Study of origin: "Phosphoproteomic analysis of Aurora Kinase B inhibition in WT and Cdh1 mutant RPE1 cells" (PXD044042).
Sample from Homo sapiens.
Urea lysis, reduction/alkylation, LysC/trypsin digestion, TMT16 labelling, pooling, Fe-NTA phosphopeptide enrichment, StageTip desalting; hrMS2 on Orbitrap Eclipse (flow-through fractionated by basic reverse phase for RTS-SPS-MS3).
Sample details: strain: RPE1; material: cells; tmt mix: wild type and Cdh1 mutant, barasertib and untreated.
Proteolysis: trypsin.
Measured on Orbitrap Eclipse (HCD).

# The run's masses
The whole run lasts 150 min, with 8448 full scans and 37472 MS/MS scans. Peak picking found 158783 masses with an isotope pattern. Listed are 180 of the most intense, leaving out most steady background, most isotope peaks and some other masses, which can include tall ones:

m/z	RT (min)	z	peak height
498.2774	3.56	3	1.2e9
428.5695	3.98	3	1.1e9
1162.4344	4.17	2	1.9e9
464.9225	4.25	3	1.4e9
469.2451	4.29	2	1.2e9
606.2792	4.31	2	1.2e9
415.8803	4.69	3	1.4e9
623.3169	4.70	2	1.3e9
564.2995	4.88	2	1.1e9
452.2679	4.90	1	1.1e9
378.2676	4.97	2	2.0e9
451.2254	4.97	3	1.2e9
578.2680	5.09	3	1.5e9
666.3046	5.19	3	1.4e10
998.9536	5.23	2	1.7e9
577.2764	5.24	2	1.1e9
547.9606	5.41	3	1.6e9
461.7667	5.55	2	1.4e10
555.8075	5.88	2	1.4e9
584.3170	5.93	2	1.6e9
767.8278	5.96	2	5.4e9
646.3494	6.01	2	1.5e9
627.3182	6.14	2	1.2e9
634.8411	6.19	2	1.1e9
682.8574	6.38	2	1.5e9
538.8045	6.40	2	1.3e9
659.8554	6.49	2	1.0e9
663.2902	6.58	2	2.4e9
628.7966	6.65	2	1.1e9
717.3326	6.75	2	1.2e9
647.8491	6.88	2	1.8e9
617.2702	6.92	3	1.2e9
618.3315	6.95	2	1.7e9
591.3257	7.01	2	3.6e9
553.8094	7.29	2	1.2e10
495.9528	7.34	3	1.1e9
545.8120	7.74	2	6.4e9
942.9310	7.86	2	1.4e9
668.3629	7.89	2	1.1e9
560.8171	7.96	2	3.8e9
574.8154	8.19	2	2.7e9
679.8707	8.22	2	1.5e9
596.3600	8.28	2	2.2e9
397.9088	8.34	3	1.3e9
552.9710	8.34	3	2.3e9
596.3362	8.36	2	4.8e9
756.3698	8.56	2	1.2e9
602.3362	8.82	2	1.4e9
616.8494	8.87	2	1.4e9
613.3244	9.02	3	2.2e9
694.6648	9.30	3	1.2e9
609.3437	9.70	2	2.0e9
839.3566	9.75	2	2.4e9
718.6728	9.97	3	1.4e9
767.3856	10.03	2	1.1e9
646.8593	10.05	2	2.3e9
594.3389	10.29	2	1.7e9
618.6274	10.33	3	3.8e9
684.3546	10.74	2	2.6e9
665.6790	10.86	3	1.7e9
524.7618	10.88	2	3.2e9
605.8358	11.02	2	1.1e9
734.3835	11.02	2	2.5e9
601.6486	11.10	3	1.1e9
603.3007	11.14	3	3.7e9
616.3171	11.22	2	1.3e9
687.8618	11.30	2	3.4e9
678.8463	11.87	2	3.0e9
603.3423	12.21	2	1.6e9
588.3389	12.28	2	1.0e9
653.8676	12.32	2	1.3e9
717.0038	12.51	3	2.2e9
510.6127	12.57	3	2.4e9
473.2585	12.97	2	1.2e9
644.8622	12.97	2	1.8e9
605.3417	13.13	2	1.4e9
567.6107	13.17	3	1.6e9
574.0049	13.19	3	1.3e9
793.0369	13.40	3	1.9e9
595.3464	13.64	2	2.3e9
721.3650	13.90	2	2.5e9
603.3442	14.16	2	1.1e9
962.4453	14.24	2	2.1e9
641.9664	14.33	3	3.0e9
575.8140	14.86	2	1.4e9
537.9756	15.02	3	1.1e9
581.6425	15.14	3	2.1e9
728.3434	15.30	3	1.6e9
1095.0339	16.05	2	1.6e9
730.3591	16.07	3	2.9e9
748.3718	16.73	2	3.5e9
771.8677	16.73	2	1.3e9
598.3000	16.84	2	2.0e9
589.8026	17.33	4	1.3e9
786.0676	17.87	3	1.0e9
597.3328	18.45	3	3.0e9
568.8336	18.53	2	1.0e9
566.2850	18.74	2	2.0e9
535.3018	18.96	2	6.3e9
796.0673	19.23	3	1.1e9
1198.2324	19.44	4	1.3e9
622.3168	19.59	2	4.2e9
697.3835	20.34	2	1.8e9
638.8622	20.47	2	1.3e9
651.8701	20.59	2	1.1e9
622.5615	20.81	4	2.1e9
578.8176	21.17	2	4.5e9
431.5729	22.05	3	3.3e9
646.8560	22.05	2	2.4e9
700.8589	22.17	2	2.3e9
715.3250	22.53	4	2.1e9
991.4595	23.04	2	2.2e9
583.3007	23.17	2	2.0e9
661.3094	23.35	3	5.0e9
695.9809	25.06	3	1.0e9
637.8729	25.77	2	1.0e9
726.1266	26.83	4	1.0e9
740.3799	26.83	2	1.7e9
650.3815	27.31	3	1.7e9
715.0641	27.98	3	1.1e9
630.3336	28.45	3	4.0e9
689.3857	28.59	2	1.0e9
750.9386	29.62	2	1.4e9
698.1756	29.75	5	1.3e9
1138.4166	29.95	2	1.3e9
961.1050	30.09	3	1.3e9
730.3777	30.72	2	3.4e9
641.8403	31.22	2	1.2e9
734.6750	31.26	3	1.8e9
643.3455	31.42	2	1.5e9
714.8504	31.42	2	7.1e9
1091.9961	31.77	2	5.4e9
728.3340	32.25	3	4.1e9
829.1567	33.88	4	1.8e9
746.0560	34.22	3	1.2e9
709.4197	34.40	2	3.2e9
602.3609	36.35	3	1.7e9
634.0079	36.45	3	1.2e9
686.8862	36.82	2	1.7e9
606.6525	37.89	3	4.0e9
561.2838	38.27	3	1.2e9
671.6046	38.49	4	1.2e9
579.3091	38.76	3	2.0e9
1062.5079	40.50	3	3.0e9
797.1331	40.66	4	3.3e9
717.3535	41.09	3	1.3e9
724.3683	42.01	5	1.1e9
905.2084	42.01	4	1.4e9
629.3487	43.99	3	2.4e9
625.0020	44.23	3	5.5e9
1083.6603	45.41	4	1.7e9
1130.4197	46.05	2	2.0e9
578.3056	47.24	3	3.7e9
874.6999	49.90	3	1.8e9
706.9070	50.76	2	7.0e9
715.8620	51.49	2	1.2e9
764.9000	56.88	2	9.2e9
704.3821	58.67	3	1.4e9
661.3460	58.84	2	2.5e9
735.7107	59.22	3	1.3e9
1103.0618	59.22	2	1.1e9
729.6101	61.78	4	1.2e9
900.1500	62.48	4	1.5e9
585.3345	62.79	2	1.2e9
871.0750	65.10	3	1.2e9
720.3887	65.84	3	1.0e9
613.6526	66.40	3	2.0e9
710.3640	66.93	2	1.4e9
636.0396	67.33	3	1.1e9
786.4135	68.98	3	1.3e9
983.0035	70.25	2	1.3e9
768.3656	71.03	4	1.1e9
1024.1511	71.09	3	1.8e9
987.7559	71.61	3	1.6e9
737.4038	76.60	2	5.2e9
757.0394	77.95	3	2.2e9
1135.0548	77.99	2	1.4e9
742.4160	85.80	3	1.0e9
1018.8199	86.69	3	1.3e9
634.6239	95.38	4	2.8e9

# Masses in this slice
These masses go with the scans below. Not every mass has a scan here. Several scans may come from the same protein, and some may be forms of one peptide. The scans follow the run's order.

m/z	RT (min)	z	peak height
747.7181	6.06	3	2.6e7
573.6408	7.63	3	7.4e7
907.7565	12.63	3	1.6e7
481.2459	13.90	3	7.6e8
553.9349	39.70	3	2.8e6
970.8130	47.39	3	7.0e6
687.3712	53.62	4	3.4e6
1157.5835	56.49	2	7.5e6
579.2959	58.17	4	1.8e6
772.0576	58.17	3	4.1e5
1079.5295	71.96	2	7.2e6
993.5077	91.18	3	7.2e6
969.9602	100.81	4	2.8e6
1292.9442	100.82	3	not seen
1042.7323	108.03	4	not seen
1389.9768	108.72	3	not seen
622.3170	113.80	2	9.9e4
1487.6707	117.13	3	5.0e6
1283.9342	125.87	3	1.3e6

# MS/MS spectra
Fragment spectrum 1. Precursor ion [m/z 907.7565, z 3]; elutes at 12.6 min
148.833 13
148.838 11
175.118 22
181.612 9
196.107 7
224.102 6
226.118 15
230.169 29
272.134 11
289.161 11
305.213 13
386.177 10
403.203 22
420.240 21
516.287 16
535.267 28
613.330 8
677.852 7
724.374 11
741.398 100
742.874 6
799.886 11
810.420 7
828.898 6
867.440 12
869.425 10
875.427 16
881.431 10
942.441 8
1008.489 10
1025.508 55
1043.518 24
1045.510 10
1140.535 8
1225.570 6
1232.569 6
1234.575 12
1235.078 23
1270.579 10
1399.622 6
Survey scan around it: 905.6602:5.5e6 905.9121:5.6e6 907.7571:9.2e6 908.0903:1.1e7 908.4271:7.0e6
Proposed peptides:
  (+304.21)-DDK(+304.21)EEEEDGTGS(+79.97)PQLNNR (0.98)
Protein: Beta-arrestin-1 (ARRB1, P49407)
Explained peaks: 175.118 is y1, 226.118 is int. PQ, 272.134 is y2-NH3, 289.161 is y2, 305.213 is cleaved tag, 386.177 is y3-NH3, 403.203 is y3, 420.240 is b1, 516.287 is y4, 535.267 is b2, 613.330 is b5^2, 677.852 is b6^2, 724.374 is y6-NH3, 741.398 is y6, 799.886 is b8^2, 810.420 is y7-H3PO4, 867.440 is y8-H3PO4, 1025.508 is y10-H3PO4, 1140.535 is y11-H3PO4

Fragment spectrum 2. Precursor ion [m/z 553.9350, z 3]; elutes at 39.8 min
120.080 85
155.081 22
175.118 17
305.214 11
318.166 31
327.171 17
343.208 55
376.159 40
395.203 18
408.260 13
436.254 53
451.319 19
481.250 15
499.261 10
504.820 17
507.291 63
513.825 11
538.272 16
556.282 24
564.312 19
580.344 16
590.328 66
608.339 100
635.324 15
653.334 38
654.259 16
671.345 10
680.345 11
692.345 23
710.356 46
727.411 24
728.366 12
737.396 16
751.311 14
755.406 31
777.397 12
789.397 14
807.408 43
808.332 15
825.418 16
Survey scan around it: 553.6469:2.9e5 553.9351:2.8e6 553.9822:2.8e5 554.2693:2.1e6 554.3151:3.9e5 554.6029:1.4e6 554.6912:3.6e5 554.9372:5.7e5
Proposed peptides:
  (+304.21)-MATFPGPGSS(+79.97)PAR (0.90)
  (+304.21)-MATFPGPGS(+79.97)SPAR (0.05)
Localization is not certain.
Protein: Interleukin-1 receptor-associated kinase-like 2 (IRAK2, O43187)
Explained peaks for the first candidate: 120.080 is imm. F, 155.081 is int. PG, 175.118 is y1, 305.214 is cleaved tag, 327.171 is y7-H3PO4^2, 343.208 is y3, 376.159 is y7^2, 408.260 is a1, 436.254 is b1, 499.261 is y5-H3PO4, 507.291 is b2, 556.282 is y6-H3PO4, 580.344 is a3, 590.328 is b3-H2O, 608.339 is b3, 653.334 is y7-H3PO4, 654.259 is y6, 710.356 is y8-H3PO4, 727.411 is a4, 737.396 is b4-H2O, 751.311 is y7, 755.406 is b4, 807.408 is y9-H3PO4, 808.332 is y8

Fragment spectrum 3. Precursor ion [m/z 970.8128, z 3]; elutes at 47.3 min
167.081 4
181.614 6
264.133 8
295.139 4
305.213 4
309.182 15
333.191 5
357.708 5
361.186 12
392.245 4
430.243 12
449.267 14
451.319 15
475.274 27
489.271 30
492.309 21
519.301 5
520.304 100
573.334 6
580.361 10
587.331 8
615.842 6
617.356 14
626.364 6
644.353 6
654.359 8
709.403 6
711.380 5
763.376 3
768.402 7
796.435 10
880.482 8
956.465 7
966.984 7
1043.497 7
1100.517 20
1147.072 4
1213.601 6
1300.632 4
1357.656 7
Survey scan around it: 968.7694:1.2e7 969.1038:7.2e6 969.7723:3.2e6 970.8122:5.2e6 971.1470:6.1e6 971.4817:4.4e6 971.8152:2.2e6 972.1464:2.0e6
Proposed peptides:
  (+304.21)-SGAPPPS(+79.97)PPVGGPAGSLGSC(+57.02)SEEK(+304.21) (0.99)
Protein: Isoform 2 of Autophagy-related protein 2 homolog A (ATG2A, Q2TAZ0-3) (or a close relative)
Explained peaks: 305.213 is cleaved tag, 392.245 is b1, 449.267 is b2, 451.319 is y1, 492.309 is a3, 520.304 is b3, 580.361 is y2, 617.356 is b4, 709.403 is y3, 763.376 is y12^2, 796.435 is y4, 880.482 is b7-H3PO4, 956.465 is y5, 966.984 is y17^2, 1043.497 is y6, 1100.517 is y7, 1147.072 is y21-H3PO4^2, 1213.601 is y8, 1300.632 is y9, 1357.656 is y10

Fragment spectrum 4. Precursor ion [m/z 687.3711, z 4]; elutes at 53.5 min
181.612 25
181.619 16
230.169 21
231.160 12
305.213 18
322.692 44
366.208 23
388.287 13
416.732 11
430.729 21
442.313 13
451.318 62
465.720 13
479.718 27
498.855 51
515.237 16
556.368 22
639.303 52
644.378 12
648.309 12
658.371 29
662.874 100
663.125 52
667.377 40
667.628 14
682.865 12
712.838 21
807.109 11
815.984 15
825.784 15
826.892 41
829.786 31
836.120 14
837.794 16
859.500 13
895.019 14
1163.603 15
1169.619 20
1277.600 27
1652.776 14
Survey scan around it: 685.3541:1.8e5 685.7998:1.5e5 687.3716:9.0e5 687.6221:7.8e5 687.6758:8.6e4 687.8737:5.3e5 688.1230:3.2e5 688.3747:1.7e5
Proposed peptides:
  (+304.21)-RNS(+79.97)SEASSGDFLDLK(+304.21)K(+304.21) (0.98)
Protein: a variant or close relative of Jupiter microtubule associated homolog 1 (JPT1, Q9UK76)
Explained peaks: 231.160 is b1^2, 305.213 is cleaved tag, 322.692 is b3-H3PO4^2, 366.208 is b4-H3PO4^2, 430.729 is b5-H3PO4^2, 442.313 is y2^2, 451.318 is y1, 479.718 is b5^2, 498.855 is y3^2, 515.237 is b6^2, 556.368 is y4^2, 639.303 is b10-H3PO4^2, 644.378 is b3-H3PO4, 662.874 is parent-H3PO4^4, 663.125 is parent-H3PO4^4+i, 682.865 is parent-H2O^4, 712.838 is b11-H3PO4^2, 815.984 is y9^2, 826.892 is b13-H3PO4^2, 859.500 is y10^2, 895.019 is y11^2, 1277.600 is b10-H3PO4, 1652.776 is b13-H3PO4

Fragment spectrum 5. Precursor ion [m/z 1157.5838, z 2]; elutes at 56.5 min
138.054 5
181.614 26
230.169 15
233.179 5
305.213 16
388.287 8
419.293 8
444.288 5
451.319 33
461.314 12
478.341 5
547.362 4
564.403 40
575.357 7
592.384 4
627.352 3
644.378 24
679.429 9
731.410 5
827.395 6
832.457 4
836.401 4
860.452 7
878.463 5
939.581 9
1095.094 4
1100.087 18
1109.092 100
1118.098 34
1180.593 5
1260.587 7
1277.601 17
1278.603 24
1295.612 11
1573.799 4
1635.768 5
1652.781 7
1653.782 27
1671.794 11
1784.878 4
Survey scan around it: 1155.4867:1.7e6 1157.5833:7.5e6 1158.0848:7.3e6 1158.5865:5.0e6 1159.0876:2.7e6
Proposed peptides:
  (+304.21)-RNS(+79.97)SEASSGDFLDLK(+304.21) (0.70)
  (+304.21)-RNSSEAS(+79.97)SGDFLDLK(+304.21) (0.15)
  (+304.21)-RNSSEASS(+79.97)GDFLDLK(+304.21) (0.10)
Localization is not certain.
Protein: Jupiter microtubule associated homolog 1 (JPT1, Q9UK76)
Explained peaks for the first candidate: 305.213 is cleaved tag, 451.319 is y1, 461.314 is b1, 547.362 is a2, 564.403 is y2, 575.357 is b2, 644.378 is b3-H3PO4, 679.429 is y3, 731.410 is b4-H3PO4, 860.452 is b5-H3PO4, 939.581 is y5, 1277.601 is b10-H3PO4, 1278.603 is b10-H3PO4+i, 1652.781 is b13-H3PO4

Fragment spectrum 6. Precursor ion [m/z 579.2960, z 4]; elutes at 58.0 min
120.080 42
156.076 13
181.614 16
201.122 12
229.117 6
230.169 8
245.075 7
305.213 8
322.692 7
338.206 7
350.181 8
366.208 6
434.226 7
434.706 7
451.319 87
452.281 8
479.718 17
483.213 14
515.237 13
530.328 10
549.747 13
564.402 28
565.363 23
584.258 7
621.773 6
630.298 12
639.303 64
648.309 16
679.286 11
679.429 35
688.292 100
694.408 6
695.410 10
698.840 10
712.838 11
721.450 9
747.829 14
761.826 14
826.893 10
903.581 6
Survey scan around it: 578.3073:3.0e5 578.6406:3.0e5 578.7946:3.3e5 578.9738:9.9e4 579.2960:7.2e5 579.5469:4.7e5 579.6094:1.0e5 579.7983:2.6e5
Relative to scan 4, this peptide measures about 432.30 Da lighter. Recurring here: that scan's b5^2, b6^2 and y1.
Proposed peptides:
  (+304.21)-RNS(+79.97)SEASSGDFLDLK(+304.21) (0.95)
Protein: Jupiter microtubule associated homolog 1 (JPT1, Q9UK76)
Explained peaks: 120.080 is imm. F, 201.122 is int. LD-CO, 229.117 is int. LD, 305.213 is cleaved tag, 322.692 is b3-H3PO4^2, 366.208 is b4-H3PO4^2, 451.319 is y1, 479.718 is b5^2, 515.237 is b6^2, 549.747 is b7-H2O^2, 564.402 is y2, 621.773 is b9-H2O^2, 639.303 is b10-H3PO4^2, 679.286 is b10-H2O^2, 679.429 is y3, 688.292 is b10^2, 712.838 is b11-H3PO4^2, 761.826 is b11^2, 826.893 is b13-H3PO4^2

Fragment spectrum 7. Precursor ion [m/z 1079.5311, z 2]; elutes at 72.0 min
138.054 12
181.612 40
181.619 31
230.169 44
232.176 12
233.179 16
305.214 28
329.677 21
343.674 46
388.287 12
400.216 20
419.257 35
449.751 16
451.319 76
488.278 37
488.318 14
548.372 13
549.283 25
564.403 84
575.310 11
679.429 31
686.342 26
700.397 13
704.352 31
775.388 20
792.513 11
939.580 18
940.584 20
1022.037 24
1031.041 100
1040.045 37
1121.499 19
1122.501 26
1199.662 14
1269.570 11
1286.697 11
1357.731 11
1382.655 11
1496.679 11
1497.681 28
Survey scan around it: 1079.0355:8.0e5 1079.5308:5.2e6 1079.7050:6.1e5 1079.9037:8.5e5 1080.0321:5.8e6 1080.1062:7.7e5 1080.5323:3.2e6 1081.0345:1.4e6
Compared with scan 6, this peptide measures about 156.11 Da lighter. Shared peaks include scan 6's y1, y2 and y3.
Proposed peptides:
  (+304.21)-NS(+79.97)SEASSGDFLDLK(+304.21) (0.80)
  (+304.21)-NSS(+79.97)EASSGDFLDLK(+304.21) (0.20)
Localization is not certain.
Protein: Jupiter microtubule associated homolog 1 (JPT1, Q9UK76)
Explained peaks for the first candidate: 305.214 is cleaved tag, 419.257 is b1, 451.319 is y1, 488.278 is b2-H3PO4, 564.403 is y2, 575.310 is b3-H3PO4, 679.429 is y3, 704.352 is b4-H3PO4, 775.388 is b5-H3PO4, 792.513 is y4, 939.580 is y5, 940.584 is y5+i, 1121.499 is b9-H3PO4, 1122.501 is b9-H3PO4+i, 1496.679 is b12-H3PO4

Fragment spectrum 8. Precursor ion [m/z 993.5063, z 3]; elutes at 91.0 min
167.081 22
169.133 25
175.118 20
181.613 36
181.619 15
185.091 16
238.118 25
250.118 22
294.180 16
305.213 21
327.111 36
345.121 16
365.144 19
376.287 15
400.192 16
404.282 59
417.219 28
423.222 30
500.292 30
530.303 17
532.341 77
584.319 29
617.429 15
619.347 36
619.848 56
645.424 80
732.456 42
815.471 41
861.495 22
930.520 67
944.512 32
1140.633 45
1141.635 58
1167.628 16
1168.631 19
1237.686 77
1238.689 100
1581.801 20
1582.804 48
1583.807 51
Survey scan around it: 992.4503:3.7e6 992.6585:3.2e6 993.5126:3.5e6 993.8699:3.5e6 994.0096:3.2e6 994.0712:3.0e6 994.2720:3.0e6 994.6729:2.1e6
Proposed peptides:
  (+304.21)-VQLSES(+79.97)PASLPSC(+57.02)PPVETALINQR as its M+1 isotope (0.95)
Protein: Isoform 2 of Autophagy-related protein 2 homolog A (ATG2A, Q2TAZ0-3)
Explained peaks: 167.081 is int. PS-H2O, 175.118 is y1, 185.091 is int. PS, 294.180 is int. PPV, 305.213 is cleaved tag, 327.111 is int. PSC(+57.02)-H2O, 345.121 is int. PSC(+57.02), 376.287 is a1, 400.192 is y3-NH3, 404.282 is b1, 417.219 is y3, 423.222 is int. PPVE, 530.303 is y4, 532.341 is b2, 617.429 is a3, 619.347 is y11^2, 619.848 is y11^2+i, 645.424 is b3, 732.456 is b4, 815.471 is y7, 861.495 is b5, 930.520 is b6-H3PO4, 944.512 is y8, 1140.633 is y10, 1141.635 is y10+i, 1237.686 is y11, 1238.689 is y11+i, 1581.801 is y14, 1582.804 is y14+i, 1583.807 is y14+2i

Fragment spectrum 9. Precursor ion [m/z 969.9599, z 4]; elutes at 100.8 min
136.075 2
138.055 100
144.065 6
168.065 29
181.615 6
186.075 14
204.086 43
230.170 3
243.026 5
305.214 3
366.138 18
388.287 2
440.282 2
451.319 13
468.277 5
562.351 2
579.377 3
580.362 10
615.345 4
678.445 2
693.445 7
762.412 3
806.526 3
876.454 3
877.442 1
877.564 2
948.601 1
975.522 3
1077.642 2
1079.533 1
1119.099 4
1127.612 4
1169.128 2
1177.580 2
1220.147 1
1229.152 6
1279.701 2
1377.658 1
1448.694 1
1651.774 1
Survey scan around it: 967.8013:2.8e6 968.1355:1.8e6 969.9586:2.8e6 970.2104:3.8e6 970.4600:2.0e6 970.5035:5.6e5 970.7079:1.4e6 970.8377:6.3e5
Proposed peptides:
  (+304.21)-YFFN(+1622.58)VSDEAALLEK(+304.21) (0.90)
Protein: Integrin alpha-2 (ITGA2, P17301)
Explained peaks: 136.075 is imm. Y, 138.055 is oxonium HexNAc fragment, 144.065 is oxonium HexNAc fragment, 168.065 is oxonium HexNAc-2H2O, 186.075 is oxonium HexNAc-H2O, 204.086 is oxonium HexNAc, 305.214 is cleaved tag, 366.138 is oxonium HexHexNAc, 440.282 is a1, 451.319 is y1, 468.277 is b1, 562.351 is y2-H2O, 580.362 is y2, 615.345 is b2, 693.445 is y3, 762.412 is b3, 806.526 is y4, 876.454 is b4, 877.564 is y5, 948.601 is y6, 975.522 is b5, 1077.642 is y7, 1127.612 is Y0^2, 1177.580 is b7, 1229.152 is Y1^2, 1279.701 is y9, 1377.658 is b9, 1448.694 is b10

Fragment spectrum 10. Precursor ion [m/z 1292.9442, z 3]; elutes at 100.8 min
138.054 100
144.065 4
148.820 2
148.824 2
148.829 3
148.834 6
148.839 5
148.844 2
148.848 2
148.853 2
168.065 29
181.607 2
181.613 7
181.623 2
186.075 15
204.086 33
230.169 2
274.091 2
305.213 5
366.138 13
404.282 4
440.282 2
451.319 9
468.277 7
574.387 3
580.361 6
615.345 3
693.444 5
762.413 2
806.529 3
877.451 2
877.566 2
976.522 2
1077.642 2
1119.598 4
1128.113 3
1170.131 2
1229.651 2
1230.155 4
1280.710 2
Proposed peptides: not identified

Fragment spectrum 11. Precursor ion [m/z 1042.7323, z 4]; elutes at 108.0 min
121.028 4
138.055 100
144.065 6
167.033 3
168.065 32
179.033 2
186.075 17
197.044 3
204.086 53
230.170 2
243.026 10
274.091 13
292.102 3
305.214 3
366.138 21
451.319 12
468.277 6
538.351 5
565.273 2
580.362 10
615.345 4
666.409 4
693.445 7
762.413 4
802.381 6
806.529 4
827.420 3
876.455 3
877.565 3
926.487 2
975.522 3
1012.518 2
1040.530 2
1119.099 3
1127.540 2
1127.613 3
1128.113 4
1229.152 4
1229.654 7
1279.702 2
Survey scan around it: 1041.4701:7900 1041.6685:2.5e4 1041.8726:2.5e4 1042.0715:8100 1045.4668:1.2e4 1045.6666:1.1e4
Proposed peptides:
  (+304.21)-YFFN(+1913.68)VSDEAALLEK(+304.21) (0.90)
Protein: Integrin alpha-2 (ITGA2, P17301)
Explained peaks: 138.055 is oxonium HexNAc fragment, 144.065 is oxonium HexNAc fragment, 168.065 is oxonium HexNAc-2H2O, 186.075 is oxonium HexNAc-H2O, 204.086 is oxonium HexNAc, 274.091 is oxonium NeuAc-H2O, 292.102 is oxonium NeuAc, 305.214 is cleaved tag, 366.138 is oxonium HexHexNAc, 451.319 is y1, 468.277 is b1, 580.362 is y2, 615.345 is b2, 693.445 is y3, 762.413 is b3, 806.529 is y4, 876.455 is b4, 877.565 is y5, 975.522 is b5, 1127.613 is Y0^2, 1128.113 is Y0^2+i, 1229.152 is Y1^2, 1229.654 is Y1^2+i, 1279.702 is y9

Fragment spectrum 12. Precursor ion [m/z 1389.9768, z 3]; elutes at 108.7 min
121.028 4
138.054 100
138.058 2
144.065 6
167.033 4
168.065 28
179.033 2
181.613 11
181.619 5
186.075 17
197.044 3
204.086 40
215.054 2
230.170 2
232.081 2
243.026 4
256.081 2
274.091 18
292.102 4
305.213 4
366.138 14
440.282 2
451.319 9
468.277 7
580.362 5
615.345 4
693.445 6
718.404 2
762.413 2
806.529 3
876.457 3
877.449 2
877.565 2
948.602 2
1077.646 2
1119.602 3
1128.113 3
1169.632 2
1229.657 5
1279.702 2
Proposed peptides: no peptide assigned

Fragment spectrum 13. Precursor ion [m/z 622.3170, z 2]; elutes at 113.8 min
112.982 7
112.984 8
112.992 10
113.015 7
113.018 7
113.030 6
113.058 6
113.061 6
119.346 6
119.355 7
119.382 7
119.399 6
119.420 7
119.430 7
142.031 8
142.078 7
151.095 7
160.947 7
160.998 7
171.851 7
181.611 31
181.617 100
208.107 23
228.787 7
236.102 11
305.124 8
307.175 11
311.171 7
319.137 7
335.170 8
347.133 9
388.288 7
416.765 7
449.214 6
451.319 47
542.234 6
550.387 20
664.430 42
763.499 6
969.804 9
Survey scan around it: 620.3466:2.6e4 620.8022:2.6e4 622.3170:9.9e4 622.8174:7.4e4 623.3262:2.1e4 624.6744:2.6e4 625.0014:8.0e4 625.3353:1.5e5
Proposed peptides:
  (+42.01)-SSS(+79.97)PVNVK(+304.21) (0.75)
  (+42.01)-SS(+79.97)SPVNVK(+304.21) (0.15)
  (+42.01)-S(+79.97)SSPVNVK(+304.21) (0.05)
Localization is not certain.
Protein: Heterogeneous nuclear ribonucleoprotein U (HNRNPU, Q00839)
Explained peaks for the first candidate: 311.171 is int. PVN, 451.319 is y1, 550.387 is y2, 664.430 is y3, 763.499 is y4

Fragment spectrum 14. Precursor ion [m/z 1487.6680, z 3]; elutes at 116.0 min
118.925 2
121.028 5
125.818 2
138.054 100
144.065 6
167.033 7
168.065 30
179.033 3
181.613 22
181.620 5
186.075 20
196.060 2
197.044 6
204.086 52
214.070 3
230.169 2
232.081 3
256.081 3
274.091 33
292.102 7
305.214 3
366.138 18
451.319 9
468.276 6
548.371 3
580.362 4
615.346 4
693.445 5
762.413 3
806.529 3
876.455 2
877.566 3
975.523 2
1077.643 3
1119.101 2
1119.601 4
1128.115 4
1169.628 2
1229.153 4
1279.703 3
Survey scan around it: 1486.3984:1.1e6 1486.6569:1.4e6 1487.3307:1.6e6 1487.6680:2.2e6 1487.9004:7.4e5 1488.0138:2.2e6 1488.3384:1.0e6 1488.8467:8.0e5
Proposed peptides: not identified

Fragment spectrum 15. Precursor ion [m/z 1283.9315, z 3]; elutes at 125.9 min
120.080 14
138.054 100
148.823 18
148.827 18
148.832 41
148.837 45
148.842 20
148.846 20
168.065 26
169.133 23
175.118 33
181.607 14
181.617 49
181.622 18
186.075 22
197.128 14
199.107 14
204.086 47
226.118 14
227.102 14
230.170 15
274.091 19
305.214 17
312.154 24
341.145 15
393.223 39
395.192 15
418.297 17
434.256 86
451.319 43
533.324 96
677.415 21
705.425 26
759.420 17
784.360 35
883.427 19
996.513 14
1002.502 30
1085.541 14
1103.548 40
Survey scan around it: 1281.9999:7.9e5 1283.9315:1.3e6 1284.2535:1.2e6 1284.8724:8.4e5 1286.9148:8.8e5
Proposed peptides:
  (+304.21)-EVPENETPVDT(+79.97)NLIELDTNDDDIVFEDFAR as its M+1 isotope (0.40)
  (+304.21)-EVPENETPVDTNLIELDT(+79.97)NDDDIVFEDFAR as its M+1 isotope (0.35)
  (+304.21)-EVPENET(+79.97)PVDTNLIELDTNDDDIVFEDFAR as its M+1 isotope (0.10)
Localization is not certain.
Protein: Beta-arrestin-1 (ARRB1, P49407)
Explained peaks for the first candidate: 120.080 is imm. F, 175.118 is y1, 305.214 is cleaved tag, 312.154 is int. PVD, 341.145 is int. PEN, 393.223 is y3, 434.256 is b1, 533.324 is b2, 759.420 is b4, 784.360 is y6, 883.427 is y7, 996.513 is y8, 1002.502 is b6, 1085.541 is b7-H2O, 1103.548 is b7

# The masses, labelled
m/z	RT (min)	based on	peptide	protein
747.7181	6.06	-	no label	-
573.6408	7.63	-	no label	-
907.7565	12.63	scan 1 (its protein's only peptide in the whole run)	(+304.21)-DDK(+304.21)EEEEDGTGS(+79.97)PQLNNR	ARRB1 (rests on one peptide)
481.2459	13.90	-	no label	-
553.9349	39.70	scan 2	(+304.21)-MATFPGPGSS(+79.97)PAR (site uncertain)	IRAK2
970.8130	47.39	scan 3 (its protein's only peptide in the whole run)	(+304.21)-SGAPPPS(+79.97)PPVGGPAGSLGSC(+57.02)SEEK(+304.21)	ATG2A (or a close relative) (rests on one peptide)
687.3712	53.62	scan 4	(+304.21)-RNS(+79.97)SEASSGDFLDLK(+304.21)K(+304.21)	a variant or close relative of JPT1
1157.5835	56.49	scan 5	(+304.21)-RNS(+79.97)SEASSGDFLDLK(+304.21) (site uncertain)	JPT1
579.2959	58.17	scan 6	(+304.21)-RNS(+79.97)SEASSGDFLDLK(+304.21)	JPT1
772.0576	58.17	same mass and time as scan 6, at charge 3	(+304.21)-RNS(+79.97)SEASSGDFLDLK(+304.21)	JPT1
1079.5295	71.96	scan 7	(+304.21)-NS(+79.97)SEASSGDFLDLK(+304.21) (site uncertain)	JPT1
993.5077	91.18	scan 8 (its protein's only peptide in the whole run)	(+304.21)-VQLSES(+79.97)PASLPSC(+57.02)PPVETALINQR as its M+1 isotope	ATG2A (rests on one peptide)
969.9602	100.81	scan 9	(+304.21)-YFFN(+1622.58)VSDEAALLEK(+304.21)	ITGA2
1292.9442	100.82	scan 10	no label	-
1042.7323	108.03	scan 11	(+304.21)-YFFN(+1913.68)VSDEAALLEK(+304.21)	ITGA2
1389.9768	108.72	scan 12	no label	-
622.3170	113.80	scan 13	(+42.01)-SSS(+79.97)PVNVK(+304.21) (site uncertain)	HNRNPU
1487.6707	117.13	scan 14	no label	-
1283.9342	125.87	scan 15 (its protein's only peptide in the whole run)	(+304.21)-EVPENETPVDT(+79.97)NLIELDTNDDDIVFEDFAR as its M+1 isotope (site uncertain)	ARRB1 (rests on one peptide)

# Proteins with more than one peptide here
- Scans 1 and 15: 2 peptides of Beta-arrestin-1 (ARRB1, P49407). These scans cover residues 364-393 and 401-418 of its 418 residues.
- Scans 3 and 8: 2 peptides of Isoform 2 of Autophagy-related protein 2 homolog A (ATG2A, Q2TAZ0-3). These scans cover residues 1260-1283 and 1323-1346 of its 1940 residues. 1 of the peptides could also come from a close relative.
- Scans 4, 5, 6 and 7: 3 peptides of Jupiter microtubule associated homolog 1 (JPT1, Q9UK76) or of its close relatives.